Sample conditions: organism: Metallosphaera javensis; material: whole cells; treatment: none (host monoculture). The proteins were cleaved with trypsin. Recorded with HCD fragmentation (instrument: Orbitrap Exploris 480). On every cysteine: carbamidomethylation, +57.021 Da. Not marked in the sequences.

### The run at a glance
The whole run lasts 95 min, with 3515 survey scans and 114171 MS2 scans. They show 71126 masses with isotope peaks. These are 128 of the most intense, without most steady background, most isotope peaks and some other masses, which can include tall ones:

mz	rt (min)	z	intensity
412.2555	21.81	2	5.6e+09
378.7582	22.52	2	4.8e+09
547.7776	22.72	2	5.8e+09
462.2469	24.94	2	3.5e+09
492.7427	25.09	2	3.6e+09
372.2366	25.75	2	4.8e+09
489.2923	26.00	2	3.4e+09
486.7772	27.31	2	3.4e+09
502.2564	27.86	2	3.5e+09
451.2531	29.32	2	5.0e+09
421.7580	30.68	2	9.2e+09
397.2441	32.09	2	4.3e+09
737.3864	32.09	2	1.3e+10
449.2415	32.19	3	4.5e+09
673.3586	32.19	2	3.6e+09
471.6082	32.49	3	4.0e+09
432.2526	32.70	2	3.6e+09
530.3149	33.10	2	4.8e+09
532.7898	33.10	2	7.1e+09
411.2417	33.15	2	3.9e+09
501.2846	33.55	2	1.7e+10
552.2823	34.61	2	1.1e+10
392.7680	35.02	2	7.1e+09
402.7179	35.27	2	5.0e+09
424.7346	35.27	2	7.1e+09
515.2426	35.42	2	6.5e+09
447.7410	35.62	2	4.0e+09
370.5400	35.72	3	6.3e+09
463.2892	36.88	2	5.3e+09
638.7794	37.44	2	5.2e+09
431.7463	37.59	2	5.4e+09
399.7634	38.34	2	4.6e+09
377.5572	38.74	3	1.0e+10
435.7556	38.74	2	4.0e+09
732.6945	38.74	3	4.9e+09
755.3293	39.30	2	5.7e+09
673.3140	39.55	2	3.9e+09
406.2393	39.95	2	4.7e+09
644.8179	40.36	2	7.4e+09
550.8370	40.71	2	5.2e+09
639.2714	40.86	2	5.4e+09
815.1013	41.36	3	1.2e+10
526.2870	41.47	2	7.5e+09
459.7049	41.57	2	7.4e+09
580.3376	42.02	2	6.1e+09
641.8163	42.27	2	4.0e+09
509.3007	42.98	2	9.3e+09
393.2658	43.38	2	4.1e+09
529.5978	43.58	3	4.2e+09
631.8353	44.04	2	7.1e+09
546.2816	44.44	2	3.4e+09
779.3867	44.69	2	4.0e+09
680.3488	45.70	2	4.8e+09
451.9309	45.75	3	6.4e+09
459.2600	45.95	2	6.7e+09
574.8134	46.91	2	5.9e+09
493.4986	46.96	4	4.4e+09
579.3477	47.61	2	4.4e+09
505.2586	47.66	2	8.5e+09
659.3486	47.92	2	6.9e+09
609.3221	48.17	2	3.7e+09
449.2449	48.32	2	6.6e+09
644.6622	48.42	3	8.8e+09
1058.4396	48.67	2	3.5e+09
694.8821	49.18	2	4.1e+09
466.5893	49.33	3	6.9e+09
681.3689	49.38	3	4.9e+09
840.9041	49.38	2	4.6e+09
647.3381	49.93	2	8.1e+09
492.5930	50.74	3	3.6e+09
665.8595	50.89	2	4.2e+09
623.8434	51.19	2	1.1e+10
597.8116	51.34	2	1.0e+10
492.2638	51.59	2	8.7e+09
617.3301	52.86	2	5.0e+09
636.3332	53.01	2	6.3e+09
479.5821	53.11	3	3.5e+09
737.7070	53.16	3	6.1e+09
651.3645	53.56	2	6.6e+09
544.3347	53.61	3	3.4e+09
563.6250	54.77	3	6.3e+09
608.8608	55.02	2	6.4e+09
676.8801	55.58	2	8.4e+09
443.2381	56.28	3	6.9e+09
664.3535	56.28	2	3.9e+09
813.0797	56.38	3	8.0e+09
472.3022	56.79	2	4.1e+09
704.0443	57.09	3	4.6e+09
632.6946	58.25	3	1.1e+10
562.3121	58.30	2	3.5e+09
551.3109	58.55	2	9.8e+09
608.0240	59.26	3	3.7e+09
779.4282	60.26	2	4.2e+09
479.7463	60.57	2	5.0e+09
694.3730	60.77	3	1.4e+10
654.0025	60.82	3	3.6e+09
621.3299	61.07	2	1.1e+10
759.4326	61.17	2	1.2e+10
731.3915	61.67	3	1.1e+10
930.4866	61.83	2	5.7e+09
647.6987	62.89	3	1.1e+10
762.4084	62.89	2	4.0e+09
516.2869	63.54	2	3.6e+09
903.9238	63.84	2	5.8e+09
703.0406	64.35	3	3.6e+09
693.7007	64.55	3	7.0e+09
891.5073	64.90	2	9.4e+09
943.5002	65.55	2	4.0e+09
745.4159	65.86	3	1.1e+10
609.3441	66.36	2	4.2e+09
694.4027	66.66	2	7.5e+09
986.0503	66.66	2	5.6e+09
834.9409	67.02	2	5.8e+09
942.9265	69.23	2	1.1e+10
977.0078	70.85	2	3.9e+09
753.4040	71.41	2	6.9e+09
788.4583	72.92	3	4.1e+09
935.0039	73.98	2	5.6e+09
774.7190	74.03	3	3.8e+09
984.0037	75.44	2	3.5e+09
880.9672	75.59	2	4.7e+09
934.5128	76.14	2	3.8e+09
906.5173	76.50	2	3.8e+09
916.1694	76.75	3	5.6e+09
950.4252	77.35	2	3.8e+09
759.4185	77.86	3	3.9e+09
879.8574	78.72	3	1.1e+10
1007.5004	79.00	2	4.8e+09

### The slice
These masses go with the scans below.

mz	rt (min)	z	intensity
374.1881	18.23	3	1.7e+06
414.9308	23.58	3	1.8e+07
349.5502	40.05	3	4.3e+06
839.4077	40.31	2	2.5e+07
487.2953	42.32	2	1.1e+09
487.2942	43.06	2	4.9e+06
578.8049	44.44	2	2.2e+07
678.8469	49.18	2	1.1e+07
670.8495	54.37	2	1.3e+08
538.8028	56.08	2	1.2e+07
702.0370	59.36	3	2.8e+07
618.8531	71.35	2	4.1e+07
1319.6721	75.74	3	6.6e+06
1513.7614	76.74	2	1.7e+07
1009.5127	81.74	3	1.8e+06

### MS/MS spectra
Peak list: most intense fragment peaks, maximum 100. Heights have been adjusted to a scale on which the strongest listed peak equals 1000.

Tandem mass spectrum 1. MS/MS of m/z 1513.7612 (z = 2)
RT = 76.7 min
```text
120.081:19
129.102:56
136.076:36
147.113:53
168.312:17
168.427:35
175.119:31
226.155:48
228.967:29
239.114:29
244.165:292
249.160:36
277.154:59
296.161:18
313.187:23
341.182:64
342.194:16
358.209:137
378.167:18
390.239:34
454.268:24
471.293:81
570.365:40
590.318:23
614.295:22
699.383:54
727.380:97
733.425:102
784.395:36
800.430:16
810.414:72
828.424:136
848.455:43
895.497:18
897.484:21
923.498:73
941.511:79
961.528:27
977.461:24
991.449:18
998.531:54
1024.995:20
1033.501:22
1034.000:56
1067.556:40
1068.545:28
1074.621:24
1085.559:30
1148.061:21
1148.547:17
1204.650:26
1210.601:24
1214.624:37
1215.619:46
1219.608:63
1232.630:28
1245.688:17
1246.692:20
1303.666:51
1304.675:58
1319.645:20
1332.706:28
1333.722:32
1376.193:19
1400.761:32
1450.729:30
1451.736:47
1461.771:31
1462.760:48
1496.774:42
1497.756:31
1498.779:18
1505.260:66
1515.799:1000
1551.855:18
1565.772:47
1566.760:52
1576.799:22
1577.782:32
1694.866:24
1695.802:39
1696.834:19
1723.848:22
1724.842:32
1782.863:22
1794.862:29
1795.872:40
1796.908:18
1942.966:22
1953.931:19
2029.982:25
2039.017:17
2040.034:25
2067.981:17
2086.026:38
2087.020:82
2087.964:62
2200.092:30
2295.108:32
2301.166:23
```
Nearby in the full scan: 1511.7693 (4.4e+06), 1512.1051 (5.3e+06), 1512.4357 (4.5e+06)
Interpreted peaks: 147.113 y1; 244.165 y2; 358.209 y3; 471.293 y4; 570.365 y5; 733.425 y6; 848.455 y7; 961.528 y8; 1074.621 y9; 1245.688 y11; 1332.706 y12; 1461.771 y13; 1576.799 y14; 1723.848 y15; 1794.862 y16; 2086.026 y19; 277.154 b2; 390.239 b3; 590.318 b5; 727.380 b6; 828.424 b7; 941.511 b8; 998.531 b9; 1085.559 b10; 1232.630 b11; 1303.666 b12; 1450.729 b13; 1565.772 b14; 1033.501 b19++; 129.102 y1-H2O; 226.155 y2-H2O; 341.182 y3-NH3; 454.268 y4-NH3; 2067.981 y19-H2O; 1210.601 y22-NH3++; 810.414 b7-H2O; 923.498 b8-H2O; 1067.556 b10-H2O; 1214.624 b11-H2O; 1024.995 b19-NH3++; 249.160 a2; 699.383 a6; 800.430 a7; 1505.260 prec-NH3++; 239.114 internal-HT; 378.167 internal-DYV; 120.081 imm. F; 136.076 imm. Y; 1215.619 b11-H2O isotope; 1246.692 y11 isotope; 1304.675 b12 isotope; 1451.736 b13 isotope; 1724.842 y15 isotope; 1795.872 y16 isotope; 2087.020 y19 isotope
Possible identities:
1. IYLAEHTIGSFAFDESGNLLDYVLNPK - firm, 99%

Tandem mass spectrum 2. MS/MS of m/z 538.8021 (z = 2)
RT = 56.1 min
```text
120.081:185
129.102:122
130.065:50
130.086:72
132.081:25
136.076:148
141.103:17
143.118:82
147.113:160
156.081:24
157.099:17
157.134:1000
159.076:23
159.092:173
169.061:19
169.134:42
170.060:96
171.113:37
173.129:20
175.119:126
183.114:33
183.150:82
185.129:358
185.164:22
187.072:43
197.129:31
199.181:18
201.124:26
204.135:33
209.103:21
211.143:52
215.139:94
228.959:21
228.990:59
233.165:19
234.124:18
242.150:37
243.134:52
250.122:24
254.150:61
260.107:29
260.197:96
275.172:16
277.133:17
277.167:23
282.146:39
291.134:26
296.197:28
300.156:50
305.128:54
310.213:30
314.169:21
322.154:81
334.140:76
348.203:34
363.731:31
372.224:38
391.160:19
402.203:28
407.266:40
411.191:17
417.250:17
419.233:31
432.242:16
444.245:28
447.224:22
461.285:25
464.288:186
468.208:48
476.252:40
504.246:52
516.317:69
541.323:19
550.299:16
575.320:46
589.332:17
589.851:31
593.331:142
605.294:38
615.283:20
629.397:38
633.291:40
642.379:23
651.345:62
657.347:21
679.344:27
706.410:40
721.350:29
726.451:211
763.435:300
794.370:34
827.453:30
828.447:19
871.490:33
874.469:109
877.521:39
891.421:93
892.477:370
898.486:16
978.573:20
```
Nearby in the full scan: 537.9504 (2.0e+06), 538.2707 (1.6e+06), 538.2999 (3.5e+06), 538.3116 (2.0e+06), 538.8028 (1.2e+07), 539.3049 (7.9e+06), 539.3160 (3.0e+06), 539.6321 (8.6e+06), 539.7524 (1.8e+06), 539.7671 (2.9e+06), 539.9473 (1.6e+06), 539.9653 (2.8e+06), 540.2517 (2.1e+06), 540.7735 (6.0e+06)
Interpreted peaks: 147.113 y1; 260.197 y2; 407.266 y3; 464.288 y4; 593.331 y5; 706.410 y6; 763.435 y7; 892.477 y8; 185.129 b2; 314.169 b3; 129.102 y1-H2O; 130.086 y1-NH3; 575.320 y5-H2O; 874.469 y8-H2O; 157.134 a2; 143.118 internal-GI-CO; 159.076 internal-EG-CO; 169.061 internal-EG-H2O; 171.113 internal-GI; 187.072 internal-EG; 215.139 internal-LE-CO; 243.134 internal-LE; 282.146 internal-LEG-H2O; 300.156 internal-LEG; 334.140 internal-EGF; 447.224 internal-IEGF; 120.081 imm. F
Possible identities:
1. ALEGIEGFIK - firm, 99%
Another precursor seems to contribute: WPDELFDR, charge 2, m/z 539.25; its peaks: 175.119 y1; 550.299 y4; 679.344 y5; 794.370 y6; 891.421 y7

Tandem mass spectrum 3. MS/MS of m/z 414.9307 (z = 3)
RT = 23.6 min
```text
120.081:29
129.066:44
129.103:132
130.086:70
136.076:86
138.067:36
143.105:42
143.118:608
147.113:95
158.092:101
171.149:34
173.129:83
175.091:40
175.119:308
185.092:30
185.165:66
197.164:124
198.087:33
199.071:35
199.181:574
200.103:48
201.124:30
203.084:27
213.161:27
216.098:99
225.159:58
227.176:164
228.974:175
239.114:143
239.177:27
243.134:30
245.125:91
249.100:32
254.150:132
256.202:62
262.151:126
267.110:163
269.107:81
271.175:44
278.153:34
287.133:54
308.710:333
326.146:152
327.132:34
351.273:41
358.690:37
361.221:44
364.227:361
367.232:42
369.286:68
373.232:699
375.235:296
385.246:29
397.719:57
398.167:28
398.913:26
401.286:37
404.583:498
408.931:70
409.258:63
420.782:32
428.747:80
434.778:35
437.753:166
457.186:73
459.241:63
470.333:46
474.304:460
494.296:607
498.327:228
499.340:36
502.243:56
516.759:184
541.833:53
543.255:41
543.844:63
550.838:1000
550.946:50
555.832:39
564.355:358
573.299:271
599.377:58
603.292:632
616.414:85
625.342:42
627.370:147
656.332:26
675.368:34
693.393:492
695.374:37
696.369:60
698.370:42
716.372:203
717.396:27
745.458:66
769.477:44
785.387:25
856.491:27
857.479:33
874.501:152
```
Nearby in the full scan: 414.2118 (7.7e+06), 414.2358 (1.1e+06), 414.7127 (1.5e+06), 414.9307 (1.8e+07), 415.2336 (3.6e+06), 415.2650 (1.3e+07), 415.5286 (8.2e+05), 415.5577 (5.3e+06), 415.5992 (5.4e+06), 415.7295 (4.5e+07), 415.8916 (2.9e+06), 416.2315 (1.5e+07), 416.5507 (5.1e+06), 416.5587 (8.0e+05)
Interpreted peaks: 175.119 y1; 262.151 y2; 375.235 y3; 474.304 y4; 616.414 y5; 308.710 y5++; 745.458 y6; 373.232 y6++; 874.501 y7; 437.753 y7++; 494.296 y8++; 550.838 y9++; 256.202 b2; 369.286 b3; 498.327 b4; 627.370 b5; 769.477 b6; 385.246 b6++; 434.778 b7++; 158.092 y1-NH3; 245.125 y2-NH3; 364.227 y6-H2O++; 856.491 y7-H2O; 857.479 y7-NH3; 428.747 y7-H2O++; 541.833 y9-H2O++; 239.177 b2-NH3; 351.273 b3-H2O; 470.333 a4; 599.377 a5; 408.931 prec-H2O+++; 409.258 prec-NH3+++; 173.129 internal-IS-CO; 185.165 internal-VI-CO; 199.181 internal-LI-CO; 201.124 internal-IS; 213.161 internal-VI; 227.176 internal-LI; 243.134 internal-IE
Possible identities:
1. K[Methyl]LIEEK[Methyl]VISR - good, 90%

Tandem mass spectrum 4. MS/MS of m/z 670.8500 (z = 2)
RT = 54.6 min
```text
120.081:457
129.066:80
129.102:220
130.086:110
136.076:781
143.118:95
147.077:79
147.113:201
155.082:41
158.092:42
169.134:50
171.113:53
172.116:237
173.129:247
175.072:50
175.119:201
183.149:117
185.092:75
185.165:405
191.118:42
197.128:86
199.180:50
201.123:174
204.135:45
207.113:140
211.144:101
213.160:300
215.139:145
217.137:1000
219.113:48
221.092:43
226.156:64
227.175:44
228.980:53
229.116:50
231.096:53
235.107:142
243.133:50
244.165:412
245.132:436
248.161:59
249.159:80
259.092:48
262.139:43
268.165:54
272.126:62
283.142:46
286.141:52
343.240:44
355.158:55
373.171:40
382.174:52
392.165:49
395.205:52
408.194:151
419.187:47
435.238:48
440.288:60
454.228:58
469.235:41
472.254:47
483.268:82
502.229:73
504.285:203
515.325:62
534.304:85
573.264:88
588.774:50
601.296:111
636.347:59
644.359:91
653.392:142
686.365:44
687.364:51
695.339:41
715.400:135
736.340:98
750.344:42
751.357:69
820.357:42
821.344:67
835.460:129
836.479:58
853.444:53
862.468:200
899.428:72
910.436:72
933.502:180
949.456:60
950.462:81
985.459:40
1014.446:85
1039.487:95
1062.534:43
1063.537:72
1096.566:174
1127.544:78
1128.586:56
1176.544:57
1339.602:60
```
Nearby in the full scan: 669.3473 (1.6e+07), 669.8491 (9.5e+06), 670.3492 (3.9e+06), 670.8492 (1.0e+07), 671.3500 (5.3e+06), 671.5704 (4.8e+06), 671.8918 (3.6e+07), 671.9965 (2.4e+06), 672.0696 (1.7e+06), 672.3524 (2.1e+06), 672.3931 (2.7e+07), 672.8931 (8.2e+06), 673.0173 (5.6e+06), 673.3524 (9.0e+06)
Interpreted peaks: 147.113 y1; 244.165 y2; 644.359 y6; 715.400 y7; 862.468 y8; 933.502 y9; 1096.566 y10; 245.132 b2; 408.194 b3; 129.102 y1-H2O; 130.086 y1-NH3; 226.156 y2-H2O; 217.137 a2; 272.126 internal-AEA; 373.171 internal-AEAT; 382.174 internal-YAF; 120.081 imm. F; 136.076 imm. Y
Possible identities:
1. MLYAFAEATVPK - firm, 99%

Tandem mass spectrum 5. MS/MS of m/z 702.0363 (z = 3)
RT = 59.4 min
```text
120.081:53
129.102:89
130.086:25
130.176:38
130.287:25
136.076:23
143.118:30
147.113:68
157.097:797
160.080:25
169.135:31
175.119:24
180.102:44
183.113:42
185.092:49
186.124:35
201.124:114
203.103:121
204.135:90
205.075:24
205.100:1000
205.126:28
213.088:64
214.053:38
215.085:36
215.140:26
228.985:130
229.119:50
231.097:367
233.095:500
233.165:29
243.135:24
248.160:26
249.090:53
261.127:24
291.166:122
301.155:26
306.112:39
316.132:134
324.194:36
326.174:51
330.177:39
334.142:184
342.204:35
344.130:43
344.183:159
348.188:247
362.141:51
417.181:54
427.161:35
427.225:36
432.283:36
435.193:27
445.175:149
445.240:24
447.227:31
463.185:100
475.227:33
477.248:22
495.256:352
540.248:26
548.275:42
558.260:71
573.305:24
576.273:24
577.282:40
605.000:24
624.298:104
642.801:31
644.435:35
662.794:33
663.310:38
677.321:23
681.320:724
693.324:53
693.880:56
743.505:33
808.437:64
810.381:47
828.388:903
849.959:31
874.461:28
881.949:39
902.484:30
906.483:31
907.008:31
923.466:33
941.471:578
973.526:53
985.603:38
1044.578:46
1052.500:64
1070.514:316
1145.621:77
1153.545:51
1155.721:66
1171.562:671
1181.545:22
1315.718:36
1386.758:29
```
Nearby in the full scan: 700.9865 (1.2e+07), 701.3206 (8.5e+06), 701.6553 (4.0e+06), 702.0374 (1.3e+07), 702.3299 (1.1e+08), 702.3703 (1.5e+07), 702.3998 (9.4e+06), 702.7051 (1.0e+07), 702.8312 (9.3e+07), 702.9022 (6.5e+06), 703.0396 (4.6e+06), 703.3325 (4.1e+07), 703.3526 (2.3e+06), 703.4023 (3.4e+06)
Interpreted peaks: 147.113 y1; 203.103 y3++; 902.484 y7; 973.526 y8; 1044.578 y9; 1145.621 y10; 573.305 y10++; 1386.758 y13; 693.880 y13++; 808.437 y15++; 881.949 y16++; 229.119 b2; 342.204 b3; 1315.718 b13; 129.102 y1-H2O; 130.086 y1-NH3; 849.959 y16-CH4SO++; 324.194 b3-H2O; 828.388 b8-H2O; 941.471 b9-H2O; 201.124 a2
Possible identities:
1. EVLM[Oxidation]TQAGITAAIDRLEEK - firm, 99%
Another precursor seems to contribute: TMTELFGEFGSGK, charge 2, m/z 702.33; its peaks: 204.135 y2; 233.095 b2; 291.166 y3; 334.142 b3; 348.188 y4; 463.185 b4; 495.256 y5; 576.273 b5; 624.298 y6; 681.320 y7; 1070.514 y10; 1171.562 y11

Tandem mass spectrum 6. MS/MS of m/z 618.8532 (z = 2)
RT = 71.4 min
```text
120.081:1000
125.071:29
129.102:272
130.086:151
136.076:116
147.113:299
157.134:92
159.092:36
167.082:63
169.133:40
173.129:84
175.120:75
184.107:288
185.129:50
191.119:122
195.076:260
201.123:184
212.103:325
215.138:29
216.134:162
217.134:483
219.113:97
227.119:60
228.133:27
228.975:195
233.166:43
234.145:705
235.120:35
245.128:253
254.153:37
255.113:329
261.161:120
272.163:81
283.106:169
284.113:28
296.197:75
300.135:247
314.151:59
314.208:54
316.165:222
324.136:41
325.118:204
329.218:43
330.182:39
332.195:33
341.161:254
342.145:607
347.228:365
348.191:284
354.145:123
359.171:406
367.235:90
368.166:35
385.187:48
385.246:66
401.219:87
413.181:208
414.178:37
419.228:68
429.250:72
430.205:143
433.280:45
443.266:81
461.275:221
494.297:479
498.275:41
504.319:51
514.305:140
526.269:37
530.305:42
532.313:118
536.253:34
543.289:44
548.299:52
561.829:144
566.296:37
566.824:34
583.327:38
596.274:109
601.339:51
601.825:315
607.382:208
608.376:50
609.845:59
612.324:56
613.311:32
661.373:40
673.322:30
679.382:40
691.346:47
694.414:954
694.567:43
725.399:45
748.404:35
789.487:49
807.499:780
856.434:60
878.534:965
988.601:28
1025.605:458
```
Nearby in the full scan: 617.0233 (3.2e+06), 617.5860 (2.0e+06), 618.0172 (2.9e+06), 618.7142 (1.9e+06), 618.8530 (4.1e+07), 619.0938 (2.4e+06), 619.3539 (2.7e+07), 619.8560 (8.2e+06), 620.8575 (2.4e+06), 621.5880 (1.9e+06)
Interpreted peaks: 147.113 y1; 234.145 y2; 347.228 y3; 494.297 y4; 607.382 y5; 694.414 y6; 807.499 y7; 878.534 y8; 1025.605 y9; 561.829 y10++; 212.103 b2; 359.171 b3; 430.205 b4; 543.289 b5; 129.102 y1-H2O; 130.086 y1-NH3; 216.134 y2-H2O; 329.218 y3-H2O; 789.487 y7-H2O; 195.076 b2-NH3; 341.161 b3-H2O; 342.145 b3-NH3; 413.181 b4-NH3; 526.269 b5-NH3; 725.399 b7-H2O; 184.107 a2; 609.845 prec-H2O++; 157.134 internal-AI-CO; 173.129 internal-IS-CO; 185.129 internal-AI; 191.119 internal-FA-CO; 201.123 internal-IS; 217.134 internal-PF-CO; 219.113 internal-FA; 233.166 internal-IF-CO; 245.128 internal-PF; 261.161 internal-IF; 296.197 internal-ISI-H2O; 314.208 internal-ISI; 316.165 internal-PFA; 330.182 internal-SIF-H2O; 332.195 internal-FAI; 348.191 internal-SIF; 385.246 internal-AISI; 419.228 internal-FAIS; 429.250 internal-PFAI; 461.275 internal-ISIF; 120.081 imm. F
Possible identities:
1. NPFAISIFLSK - firm, 99%

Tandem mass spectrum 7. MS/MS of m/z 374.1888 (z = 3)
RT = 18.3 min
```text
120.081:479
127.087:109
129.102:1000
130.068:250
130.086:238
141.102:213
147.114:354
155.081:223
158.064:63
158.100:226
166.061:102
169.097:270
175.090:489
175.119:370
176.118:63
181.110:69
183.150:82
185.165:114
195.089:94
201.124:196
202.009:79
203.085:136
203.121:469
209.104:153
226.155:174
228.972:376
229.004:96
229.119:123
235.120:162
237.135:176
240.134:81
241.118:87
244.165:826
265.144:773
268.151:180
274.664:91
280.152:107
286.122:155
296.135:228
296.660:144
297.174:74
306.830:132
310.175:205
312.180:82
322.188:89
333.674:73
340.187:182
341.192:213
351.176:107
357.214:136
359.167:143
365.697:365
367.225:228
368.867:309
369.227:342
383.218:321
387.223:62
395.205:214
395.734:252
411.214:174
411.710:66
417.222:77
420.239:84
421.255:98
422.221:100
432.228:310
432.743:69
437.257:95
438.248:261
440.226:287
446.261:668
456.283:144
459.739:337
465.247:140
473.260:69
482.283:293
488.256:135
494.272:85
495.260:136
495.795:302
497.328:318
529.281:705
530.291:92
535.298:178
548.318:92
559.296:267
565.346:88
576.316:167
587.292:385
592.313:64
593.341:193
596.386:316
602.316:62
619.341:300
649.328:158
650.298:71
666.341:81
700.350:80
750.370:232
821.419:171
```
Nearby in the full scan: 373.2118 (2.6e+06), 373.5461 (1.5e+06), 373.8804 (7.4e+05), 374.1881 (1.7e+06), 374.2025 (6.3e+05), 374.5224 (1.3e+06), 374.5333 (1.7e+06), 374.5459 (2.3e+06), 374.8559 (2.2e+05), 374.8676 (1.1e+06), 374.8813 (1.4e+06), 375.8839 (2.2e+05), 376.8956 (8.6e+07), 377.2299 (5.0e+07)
Interpreted peaks: 175.119 y1; 312.180 y2; 383.218 y3; 482.283 y4; 619.341 y5; 310.175 y5++; 821.419 y7; 411.214 y7++; 459.739 y8++; 306.830 y8+++; 495.260 y9++; 203.085 b2; 602.316 y5-NH3; 175.090 a2
Possible identities:
1. MAPAMHVAHR - firm, 99%

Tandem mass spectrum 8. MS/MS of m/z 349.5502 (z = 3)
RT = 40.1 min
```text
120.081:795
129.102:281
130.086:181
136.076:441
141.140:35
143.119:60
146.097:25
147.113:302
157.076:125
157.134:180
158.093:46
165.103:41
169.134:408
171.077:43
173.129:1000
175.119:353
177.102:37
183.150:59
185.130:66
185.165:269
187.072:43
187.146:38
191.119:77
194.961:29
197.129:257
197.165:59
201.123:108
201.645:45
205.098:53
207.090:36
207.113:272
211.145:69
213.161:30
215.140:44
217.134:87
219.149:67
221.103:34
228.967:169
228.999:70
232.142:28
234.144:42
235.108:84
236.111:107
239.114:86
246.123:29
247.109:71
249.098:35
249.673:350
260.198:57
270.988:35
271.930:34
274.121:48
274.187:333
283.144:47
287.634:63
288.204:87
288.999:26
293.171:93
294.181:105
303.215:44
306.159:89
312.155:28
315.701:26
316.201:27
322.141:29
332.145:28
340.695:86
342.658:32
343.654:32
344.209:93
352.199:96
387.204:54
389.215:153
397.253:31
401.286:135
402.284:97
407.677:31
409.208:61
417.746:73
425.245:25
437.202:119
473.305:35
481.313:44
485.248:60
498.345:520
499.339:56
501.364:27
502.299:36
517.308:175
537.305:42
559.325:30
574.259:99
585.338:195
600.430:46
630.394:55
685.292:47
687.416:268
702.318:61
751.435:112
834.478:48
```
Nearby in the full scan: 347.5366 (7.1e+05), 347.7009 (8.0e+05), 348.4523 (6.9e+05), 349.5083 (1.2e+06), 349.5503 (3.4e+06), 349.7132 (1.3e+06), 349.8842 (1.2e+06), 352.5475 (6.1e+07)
Interpreted peaks: 175.119 y1; 303.215 y2; 402.284 y3; 201.645 y3++; 517.308 y4; 630.394 y5; 315.701 y5++; 687.416 y6; 344.209 y6++; 834.478 y7; 417.746 y7++; 213.161 b2; 158.093 y1-NH3; 185.165 a2; 120.081 imm. F
Possible identities:
1. LVFGLDVKR - firm, 99%

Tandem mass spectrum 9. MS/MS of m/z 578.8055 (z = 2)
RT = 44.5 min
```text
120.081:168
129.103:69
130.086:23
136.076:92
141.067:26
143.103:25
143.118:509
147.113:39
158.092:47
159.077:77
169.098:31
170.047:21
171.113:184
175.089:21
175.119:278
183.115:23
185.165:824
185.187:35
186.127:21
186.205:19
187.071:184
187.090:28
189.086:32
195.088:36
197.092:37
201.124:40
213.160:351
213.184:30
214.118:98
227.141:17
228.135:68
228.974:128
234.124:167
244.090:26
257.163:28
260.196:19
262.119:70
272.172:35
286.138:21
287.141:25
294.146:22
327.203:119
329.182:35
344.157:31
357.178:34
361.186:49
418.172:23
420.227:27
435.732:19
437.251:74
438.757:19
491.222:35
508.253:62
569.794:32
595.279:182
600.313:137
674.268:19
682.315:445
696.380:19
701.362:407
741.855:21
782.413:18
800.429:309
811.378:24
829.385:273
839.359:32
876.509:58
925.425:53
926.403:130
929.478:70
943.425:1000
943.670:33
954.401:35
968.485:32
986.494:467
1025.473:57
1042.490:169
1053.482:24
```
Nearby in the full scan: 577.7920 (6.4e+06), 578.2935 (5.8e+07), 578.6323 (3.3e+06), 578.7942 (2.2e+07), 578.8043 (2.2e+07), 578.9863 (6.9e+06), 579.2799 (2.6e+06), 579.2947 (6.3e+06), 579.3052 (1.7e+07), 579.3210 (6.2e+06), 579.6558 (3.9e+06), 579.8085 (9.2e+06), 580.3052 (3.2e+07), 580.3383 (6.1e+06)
Interpreted peaks: 175.119 y1; 437.251 y3; 600.313 y4; 701.362 y5; 800.429 y6; 929.478 y7; 986.494 y8; 171.113 b2; 228.135 b3; 357.178 b4; 158.092 y1-NH3; 257.163 y2-NH3; 420.227 y3-NH3; 782.413 y6-H2O; 968.485 y8-H2O; 143.118 a2; 329.182 a4; 569.794 prec-H2O++; 286.138 internal-GEV; 136.076 imm. Y
Possible identities:
1. GLGEVTYYVR - firm, 99%

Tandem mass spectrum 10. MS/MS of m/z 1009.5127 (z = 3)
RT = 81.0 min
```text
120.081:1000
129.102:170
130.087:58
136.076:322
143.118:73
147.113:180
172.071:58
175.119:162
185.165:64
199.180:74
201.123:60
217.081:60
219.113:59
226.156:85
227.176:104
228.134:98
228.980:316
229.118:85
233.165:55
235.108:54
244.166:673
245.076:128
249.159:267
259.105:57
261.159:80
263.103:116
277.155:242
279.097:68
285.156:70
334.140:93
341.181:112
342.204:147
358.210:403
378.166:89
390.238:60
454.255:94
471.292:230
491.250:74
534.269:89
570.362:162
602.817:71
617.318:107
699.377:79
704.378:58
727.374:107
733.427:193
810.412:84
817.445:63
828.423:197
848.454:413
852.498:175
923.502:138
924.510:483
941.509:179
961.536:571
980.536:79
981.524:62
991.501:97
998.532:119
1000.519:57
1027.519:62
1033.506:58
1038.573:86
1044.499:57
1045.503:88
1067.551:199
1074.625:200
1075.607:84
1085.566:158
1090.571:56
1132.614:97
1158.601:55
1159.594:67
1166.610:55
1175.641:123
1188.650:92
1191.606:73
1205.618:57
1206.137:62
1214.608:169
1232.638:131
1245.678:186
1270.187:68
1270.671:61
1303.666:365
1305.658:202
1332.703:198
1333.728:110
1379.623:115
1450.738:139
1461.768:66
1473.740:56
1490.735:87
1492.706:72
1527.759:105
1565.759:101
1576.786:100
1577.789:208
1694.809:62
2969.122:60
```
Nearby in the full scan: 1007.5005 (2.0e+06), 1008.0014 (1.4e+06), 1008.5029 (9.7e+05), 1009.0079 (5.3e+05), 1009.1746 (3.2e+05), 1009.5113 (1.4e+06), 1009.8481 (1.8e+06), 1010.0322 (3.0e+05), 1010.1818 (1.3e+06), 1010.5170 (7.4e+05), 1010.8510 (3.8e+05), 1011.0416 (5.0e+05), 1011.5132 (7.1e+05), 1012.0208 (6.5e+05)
Same neutral mass as scan 1, at another charge, but 4 min later. Recurring here: scan 1's y6, y7, y8, y9, y11, y12, y13 and y14.
Interpreted peaks: 147.113 y1; 244.166 y2; 358.210 y3; 471.292 y4; 570.362 y5; 733.427 y6; 848.454 y7; 961.536 y8; 1074.625 y9; 1188.650 y10; 1245.678 y11; 1332.703 y12; 1461.768 y13; 1576.786 y14; 277.155 b2; 390.238 b3; 727.374 b6; 828.423 b7; 941.509 b8; 998.532 b9; 1085.566 b10; 1232.638 b11; 1303.666 b12; 1450.738 b13; 1565.759 b14; 1694.809 b15; 1033.506 b19++; 129.102 y1-H2O; 130.087 y1-NH3; 226.156 y2-H2O; 341.181 y3-NH3; 810.412 b7-H2O; 923.502 b8-H2O; 1067.551 b10-H2O; 1214.608 b11-H2O; 249.159 a2; 172.071 internal-GN; 199.180 internal-LL-CO; 201.123 internal-LD-CO; 217.081 internal-ES; 219.113 internal-FA; 227.176 internal-LL; 228.134 internal-NL; 229.118 internal-LD; 235.108 internal-SF; 245.076 internal-DE; 259.105 internal-SGN; 263.103 internal-FD; 279.097 internal-DY; 285.156 internal-GNL; 334.140 internal-AFD; 342.204 internal-LLD; 378.166 internal-DYV; 491.250 internal-LDYV; 120.081 imm. F; 136.076 imm. Y
Possible identities:
1. IYLAEHTIGSFAFDESGNLLDYVLNPK - firm, 99%

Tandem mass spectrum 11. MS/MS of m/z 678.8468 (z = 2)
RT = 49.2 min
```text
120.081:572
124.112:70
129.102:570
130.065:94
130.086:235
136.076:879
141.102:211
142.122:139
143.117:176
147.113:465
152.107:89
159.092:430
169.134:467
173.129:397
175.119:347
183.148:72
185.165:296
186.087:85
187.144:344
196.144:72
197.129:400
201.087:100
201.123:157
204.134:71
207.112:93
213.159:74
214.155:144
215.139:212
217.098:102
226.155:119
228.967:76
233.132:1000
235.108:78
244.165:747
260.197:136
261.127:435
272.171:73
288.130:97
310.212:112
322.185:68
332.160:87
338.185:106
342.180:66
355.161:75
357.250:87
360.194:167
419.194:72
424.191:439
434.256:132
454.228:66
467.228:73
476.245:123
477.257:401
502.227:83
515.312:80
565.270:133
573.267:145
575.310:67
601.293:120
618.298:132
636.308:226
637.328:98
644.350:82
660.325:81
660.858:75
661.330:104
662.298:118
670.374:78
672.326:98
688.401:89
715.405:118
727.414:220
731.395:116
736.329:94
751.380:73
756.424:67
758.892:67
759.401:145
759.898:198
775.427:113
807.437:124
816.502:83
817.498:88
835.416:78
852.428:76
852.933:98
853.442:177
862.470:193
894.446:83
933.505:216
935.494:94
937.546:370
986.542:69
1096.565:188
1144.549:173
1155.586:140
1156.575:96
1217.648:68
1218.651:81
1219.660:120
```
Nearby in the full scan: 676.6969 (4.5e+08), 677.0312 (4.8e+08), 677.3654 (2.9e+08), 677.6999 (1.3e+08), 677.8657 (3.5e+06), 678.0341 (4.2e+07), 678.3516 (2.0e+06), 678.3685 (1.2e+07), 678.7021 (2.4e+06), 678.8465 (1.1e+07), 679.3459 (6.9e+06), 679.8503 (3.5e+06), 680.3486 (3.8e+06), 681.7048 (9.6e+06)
Relative to scan 4, the neutral mass is about 15.99 Da heavier. The peaks in common include scan 4's y1, y2, y7, y8, y9 and y10. Shifted by that mass: scan 4's b2 to 261.127, b3 to 424.191.
Interpreted peaks: 147.113 y1; 244.165 y2; 515.312 y5; 715.405 y7; 862.470 y8; 933.505 y9; 1096.565 y10; 261.127 b2; 424.191 b3; 129.102 y1-H2O; 130.086 y1-NH3; 226.155 y2-H2O; 197.129 b2-CH4SO; 360.194 b3-CH4SO; 233.132 a2; 419.194 internal-AFAE; 120.081 imm. F; 136.076 imm. Y
Possible identities:
1. M[Oxidation]LYAFAEATVPK - firm, 99%

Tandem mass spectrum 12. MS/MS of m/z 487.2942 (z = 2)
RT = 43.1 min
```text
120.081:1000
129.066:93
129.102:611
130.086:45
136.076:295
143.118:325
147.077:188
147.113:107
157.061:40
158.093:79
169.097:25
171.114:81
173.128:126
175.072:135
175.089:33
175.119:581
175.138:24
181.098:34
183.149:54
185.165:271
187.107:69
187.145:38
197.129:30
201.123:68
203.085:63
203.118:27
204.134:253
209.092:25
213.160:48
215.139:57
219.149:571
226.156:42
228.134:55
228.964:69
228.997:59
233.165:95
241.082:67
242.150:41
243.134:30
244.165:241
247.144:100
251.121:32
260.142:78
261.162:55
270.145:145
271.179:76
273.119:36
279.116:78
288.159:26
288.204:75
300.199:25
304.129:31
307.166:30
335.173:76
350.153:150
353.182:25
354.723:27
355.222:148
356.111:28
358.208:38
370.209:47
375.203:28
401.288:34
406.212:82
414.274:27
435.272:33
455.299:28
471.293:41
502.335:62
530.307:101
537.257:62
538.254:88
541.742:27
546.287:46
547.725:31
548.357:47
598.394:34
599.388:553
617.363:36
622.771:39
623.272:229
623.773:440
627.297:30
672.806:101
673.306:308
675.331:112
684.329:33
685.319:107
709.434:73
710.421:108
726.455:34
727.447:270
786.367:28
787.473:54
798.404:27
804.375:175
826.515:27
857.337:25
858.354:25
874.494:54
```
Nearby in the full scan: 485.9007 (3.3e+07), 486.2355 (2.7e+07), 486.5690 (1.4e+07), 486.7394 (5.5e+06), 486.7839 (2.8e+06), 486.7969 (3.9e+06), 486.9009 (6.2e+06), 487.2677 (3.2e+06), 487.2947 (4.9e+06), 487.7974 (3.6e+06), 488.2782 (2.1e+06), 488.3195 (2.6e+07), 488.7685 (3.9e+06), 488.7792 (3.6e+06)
Interpreted peaks: 175.119 y1; 288.204 y2; 401.288 y3; 502.335 y4; 599.388 y5; 300.199 y5++; 727.447 y6; 826.515 y7; 247.144 b2; 375.203 b3; 158.093 y1-NH3; 271.179 y2-NH3; 709.434 y6-H2O; 710.421 y6-NH3; 355.222 y6-H2O++; 219.149 a2; 120.081 imm. F
Possible identities:
1. FVQPTLLR - firm, 99%

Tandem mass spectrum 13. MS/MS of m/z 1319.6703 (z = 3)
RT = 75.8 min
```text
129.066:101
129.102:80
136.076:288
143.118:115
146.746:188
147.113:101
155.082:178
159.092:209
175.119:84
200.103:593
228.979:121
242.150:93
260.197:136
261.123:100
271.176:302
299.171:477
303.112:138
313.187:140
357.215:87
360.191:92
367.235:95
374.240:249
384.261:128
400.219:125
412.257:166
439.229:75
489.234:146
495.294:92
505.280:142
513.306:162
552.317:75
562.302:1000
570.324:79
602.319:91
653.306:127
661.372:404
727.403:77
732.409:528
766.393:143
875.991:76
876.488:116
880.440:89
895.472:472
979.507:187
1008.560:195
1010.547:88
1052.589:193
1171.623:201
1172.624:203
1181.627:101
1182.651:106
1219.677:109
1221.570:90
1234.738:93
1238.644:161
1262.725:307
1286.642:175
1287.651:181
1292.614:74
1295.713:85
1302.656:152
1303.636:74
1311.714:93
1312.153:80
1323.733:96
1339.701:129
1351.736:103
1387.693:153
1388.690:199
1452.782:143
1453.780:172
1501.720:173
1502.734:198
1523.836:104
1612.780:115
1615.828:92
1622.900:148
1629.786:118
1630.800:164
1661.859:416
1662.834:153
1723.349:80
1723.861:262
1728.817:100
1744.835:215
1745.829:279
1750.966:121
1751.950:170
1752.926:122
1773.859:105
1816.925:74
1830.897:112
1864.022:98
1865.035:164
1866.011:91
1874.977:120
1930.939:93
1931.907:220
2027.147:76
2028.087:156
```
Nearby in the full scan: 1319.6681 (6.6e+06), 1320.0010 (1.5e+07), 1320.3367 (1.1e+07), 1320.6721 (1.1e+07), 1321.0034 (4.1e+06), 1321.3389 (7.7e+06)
Interpreted peaks: 147.113 y1; 260.197 y2; 374.240 y3; 505.280 y4; 562.302 y5; 661.372 y6; 732.409 y7; 895.472 y8; 1008.560 y9; 1171.623 y10; 1286.642 y11; 1387.693 y12; 1501.720 y13; 1629.786 y14; 1744.835 y15; 129.066 b2; 200.103 b3; 299.171 b4; 412.257 b5; 513.306 b6; 570.324 b7; 1052.589 b11; 1262.725 b13; 1750.966 b17; 875.991 b17++; 1864.022 b18; 129.102 y1-H2O; 357.215 y3-NH3; 1612.780 y14-NH3; 495.294 b6-H2O; 552.317 b7-H2O; 271.176 a4; 384.261 a5; 155.082 internal-GP; 242.150 internal-AAV; 261.123 internal-PY; 303.112 internal-GMN; 360.191 internal-PYV; 489.234 internal-PYVE; 602.319 internal-PYVEL; 136.076 imm. Y; 159.092 imm. W; 876.488 b17++ isotope; 1172.624 y10 isotope; 1287.651 y11 isotope; 1388.690 y12 isotope; 1502.734 y13 isotope; 1630.800 y14 isotope; 1745.829 y15 isotope; 1865.035 b18 isotope
Possible identities:
1. GAAVLTGPTQRPLPYVELYWDQNTDYLYAVGMNLK - firm, 99%

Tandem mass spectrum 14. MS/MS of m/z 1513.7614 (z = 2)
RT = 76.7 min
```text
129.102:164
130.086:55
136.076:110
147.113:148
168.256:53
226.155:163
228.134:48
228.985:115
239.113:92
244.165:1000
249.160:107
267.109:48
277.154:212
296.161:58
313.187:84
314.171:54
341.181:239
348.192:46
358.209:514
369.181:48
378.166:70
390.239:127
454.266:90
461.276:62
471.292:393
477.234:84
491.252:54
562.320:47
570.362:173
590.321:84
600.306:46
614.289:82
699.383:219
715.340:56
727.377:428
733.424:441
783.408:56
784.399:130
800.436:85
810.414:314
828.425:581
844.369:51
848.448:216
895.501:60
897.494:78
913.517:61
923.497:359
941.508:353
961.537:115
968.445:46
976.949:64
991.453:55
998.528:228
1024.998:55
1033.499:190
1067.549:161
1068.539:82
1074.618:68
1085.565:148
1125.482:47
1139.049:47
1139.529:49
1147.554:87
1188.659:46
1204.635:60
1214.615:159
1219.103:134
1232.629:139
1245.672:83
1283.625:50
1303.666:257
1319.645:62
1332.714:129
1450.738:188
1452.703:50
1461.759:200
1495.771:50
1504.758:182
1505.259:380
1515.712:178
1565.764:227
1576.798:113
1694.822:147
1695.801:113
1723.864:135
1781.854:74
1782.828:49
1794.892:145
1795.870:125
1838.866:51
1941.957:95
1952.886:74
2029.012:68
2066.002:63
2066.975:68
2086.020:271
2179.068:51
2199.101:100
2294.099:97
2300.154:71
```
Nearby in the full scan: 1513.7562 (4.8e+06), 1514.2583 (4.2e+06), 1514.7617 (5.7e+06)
The same precursor as scan 1 and at about the same time. The peaks in common include scan 1's y9, y11, y12, y13, y14, y15, y16 and y19.
Interpreted peaks: 147.113 y1; 244.165 y2; 358.209 y3; 471.292 y4; 570.362 y5; 733.424 y6; 848.448 y7; 961.537 y8; 1074.618 y9; 1188.659 y10; 1245.672 y11; 1332.714 y12; 1461.759 y13; 1576.798 y14; 1723.864 y15; 1794.892 y16; 1941.957 y17; 2029.012 y18; 2086.020 y19; 2199.101 y20; 2300.154 y21; 1219.103 y22++; 1283.625 y23++; 277.154 b2; 390.239 b3; 461.276 b4; 590.321 b5; 727.377 b6; 828.425 b7; 941.508 b8; 998.528 b9; 1085.565 b10; 1232.629 b11; 1303.666 b12; 1450.738 b13; 1565.764 b14; 1694.822 b15; 1781.854 b16; 1838.866 b17; 1952.886 b18; 976.949 b18++; 2066.002 b19; 1033.499 b19++; 2179.068 b20; 2294.099 b21; 1147.554 b21++; 129.102 y1-H2O; 130.086 y1-NH3; 226.155 y2-H2O; 341.181 y3-NH3; 454.266 y4-NH3; 810.414 b7-H2O; 923.497 b8-H2O; 1067.549 b10-H2O; 1214.615 b11-H2O; 968.445 b18-NH3++; 1139.049 b21-NH3++; 249.160 a2; 562.320 a5; 699.383 a6; 800.436 a7; 913.517 a8; 1204.635 a11; 1504.758 prec-H2O++; 1505.259 prec-NH3++; 228.134 internal-NL; 239.113 internal-HT; 267.109 internal-EH; 296.161 internal-LAE-H2O; 314.171 internal-LAE; 348.192 internal-YLA; 378.166 internal-DYV; 477.234 internal-YLAE; 491.252 internal-LDYV; 136.076 imm. Y
Possible identities:
1. IYLAEHTIGSFAFDESGNLLDYVLNPK - firm, 99%

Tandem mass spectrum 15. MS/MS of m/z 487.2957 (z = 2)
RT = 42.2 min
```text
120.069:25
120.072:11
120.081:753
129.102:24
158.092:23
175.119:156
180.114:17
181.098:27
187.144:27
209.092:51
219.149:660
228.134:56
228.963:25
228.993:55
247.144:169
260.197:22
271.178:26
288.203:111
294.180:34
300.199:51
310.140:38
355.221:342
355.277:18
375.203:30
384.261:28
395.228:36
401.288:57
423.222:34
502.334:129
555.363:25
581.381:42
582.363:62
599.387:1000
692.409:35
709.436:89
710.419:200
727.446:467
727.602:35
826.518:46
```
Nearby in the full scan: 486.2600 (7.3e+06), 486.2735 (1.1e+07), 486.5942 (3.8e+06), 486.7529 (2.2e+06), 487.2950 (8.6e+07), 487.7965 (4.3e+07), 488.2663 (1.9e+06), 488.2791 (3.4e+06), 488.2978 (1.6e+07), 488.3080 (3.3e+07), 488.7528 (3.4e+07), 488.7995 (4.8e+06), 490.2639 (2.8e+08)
The same precursor as scan 12. Shared peaks include scan 12's y1, y2, y3, y4, y5, y5++, y6 and y7.
Interpreted peaks: 175.119 y1; 288.203 y2; 401.288 y3; 502.334 y4; 599.387 y5; 300.199 y5++; 727.446 y6; 826.518 y7; 247.144 b2; 375.203 b3; 158.092 y1-NH3; 271.178 y2-NH3; 384.261 y3-NH3; 581.381 y5-H2O; 582.363 y5-NH3; 709.436 y6-H2O; 710.419 y6-NH3; 355.221 y6-H2O++; 219.149 a2; 228.134 internal-VQ; 120.081 imm. F
Possible identities:
1. FVQPTLLR - firm, 99%

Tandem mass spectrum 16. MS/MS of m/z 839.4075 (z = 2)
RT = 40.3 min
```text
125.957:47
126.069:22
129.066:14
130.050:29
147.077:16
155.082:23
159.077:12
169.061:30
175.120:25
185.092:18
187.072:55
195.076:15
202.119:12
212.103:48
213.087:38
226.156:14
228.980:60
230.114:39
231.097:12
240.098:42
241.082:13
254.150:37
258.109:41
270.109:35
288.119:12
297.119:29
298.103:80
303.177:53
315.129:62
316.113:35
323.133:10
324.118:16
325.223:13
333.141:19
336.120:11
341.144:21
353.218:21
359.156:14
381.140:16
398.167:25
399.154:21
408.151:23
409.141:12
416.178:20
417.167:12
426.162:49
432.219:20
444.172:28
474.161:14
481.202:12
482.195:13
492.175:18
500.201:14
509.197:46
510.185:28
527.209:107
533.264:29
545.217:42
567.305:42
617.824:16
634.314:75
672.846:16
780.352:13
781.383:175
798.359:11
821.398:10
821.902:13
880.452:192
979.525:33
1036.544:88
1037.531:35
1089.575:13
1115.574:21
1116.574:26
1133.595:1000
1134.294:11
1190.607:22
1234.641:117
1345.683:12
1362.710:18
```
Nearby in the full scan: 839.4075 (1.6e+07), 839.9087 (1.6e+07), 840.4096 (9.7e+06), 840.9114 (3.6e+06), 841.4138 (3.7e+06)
Interpreted peaks: 175.120 y1; 303.177 y2; 432.219 y3; 533.264 y4; 634.314 y5; 781.383 y6; 880.452 y7; 979.525 y8; 1036.544 y9; 1133.595 y10; 567.305 y10++; 1234.641 y11; 617.824 y11++; 1362.710 y12; 187.072 b2; 316.113 b3; 444.172 b4; 545.217 b5; 798.359 b8; 1115.574 y10-H2O; 1116.574 y10-NH3; 1345.683 y12-NH3; 672.846 y12-H2O++; 169.061 b2-H2O; 298.103 b3-H2O; 426.162 b4-H2O; 527.209 b5-H2O; 780.352 b8-H2O; 159.077 a2; 288.119 a3; 416.178 a4; 155.082 internal-PG; 202.119 internal-QT-CO; 212.103 internal-QT-H2O; 213.087 internal-TE-H2O; 230.114 internal-QT; 231.097 internal-TE; 240.098 internal-EQ-H2O; 254.150 internal-PGV; 258.109 internal-EQ; 297.119 internal-GEQ-H2O; 315.129 internal-GEQ; 341.144 internal-EQT-H2O; 353.218 internal-PGVV; 359.156 internal-EQT
Possible identities:
1. EGEQTPGVVFTTEQR - firm, 99%

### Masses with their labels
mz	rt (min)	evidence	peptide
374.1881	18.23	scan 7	MAPAMHVAHR
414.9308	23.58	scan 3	K[Methyl]LIEEK[Methyl]VISR
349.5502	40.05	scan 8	LVFGLDVKR
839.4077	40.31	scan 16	EGEQTPGVVFTTEQR
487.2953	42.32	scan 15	FVQPTLLR
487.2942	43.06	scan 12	FVQPTLLR
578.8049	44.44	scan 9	GLGEVTYYVR
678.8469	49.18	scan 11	M[Oxidation]LYAFAEATVPK
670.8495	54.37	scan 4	MLYAFAEATVPK
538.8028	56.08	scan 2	ALEGIEGFIK
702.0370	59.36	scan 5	EVLM[Oxidation]TQAGITAAIDRLEEK
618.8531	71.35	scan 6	NPFAISIFLSK
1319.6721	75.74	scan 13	GAAVLTGPTQRPLPYVELYWDQNTDYLYAVGMNLK
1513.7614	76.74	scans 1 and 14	IYLAEHTIGSFAFDESGNLLDYVLNPK
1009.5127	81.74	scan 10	IYLAEHTIGSFAFDESGNLLDYVLNPK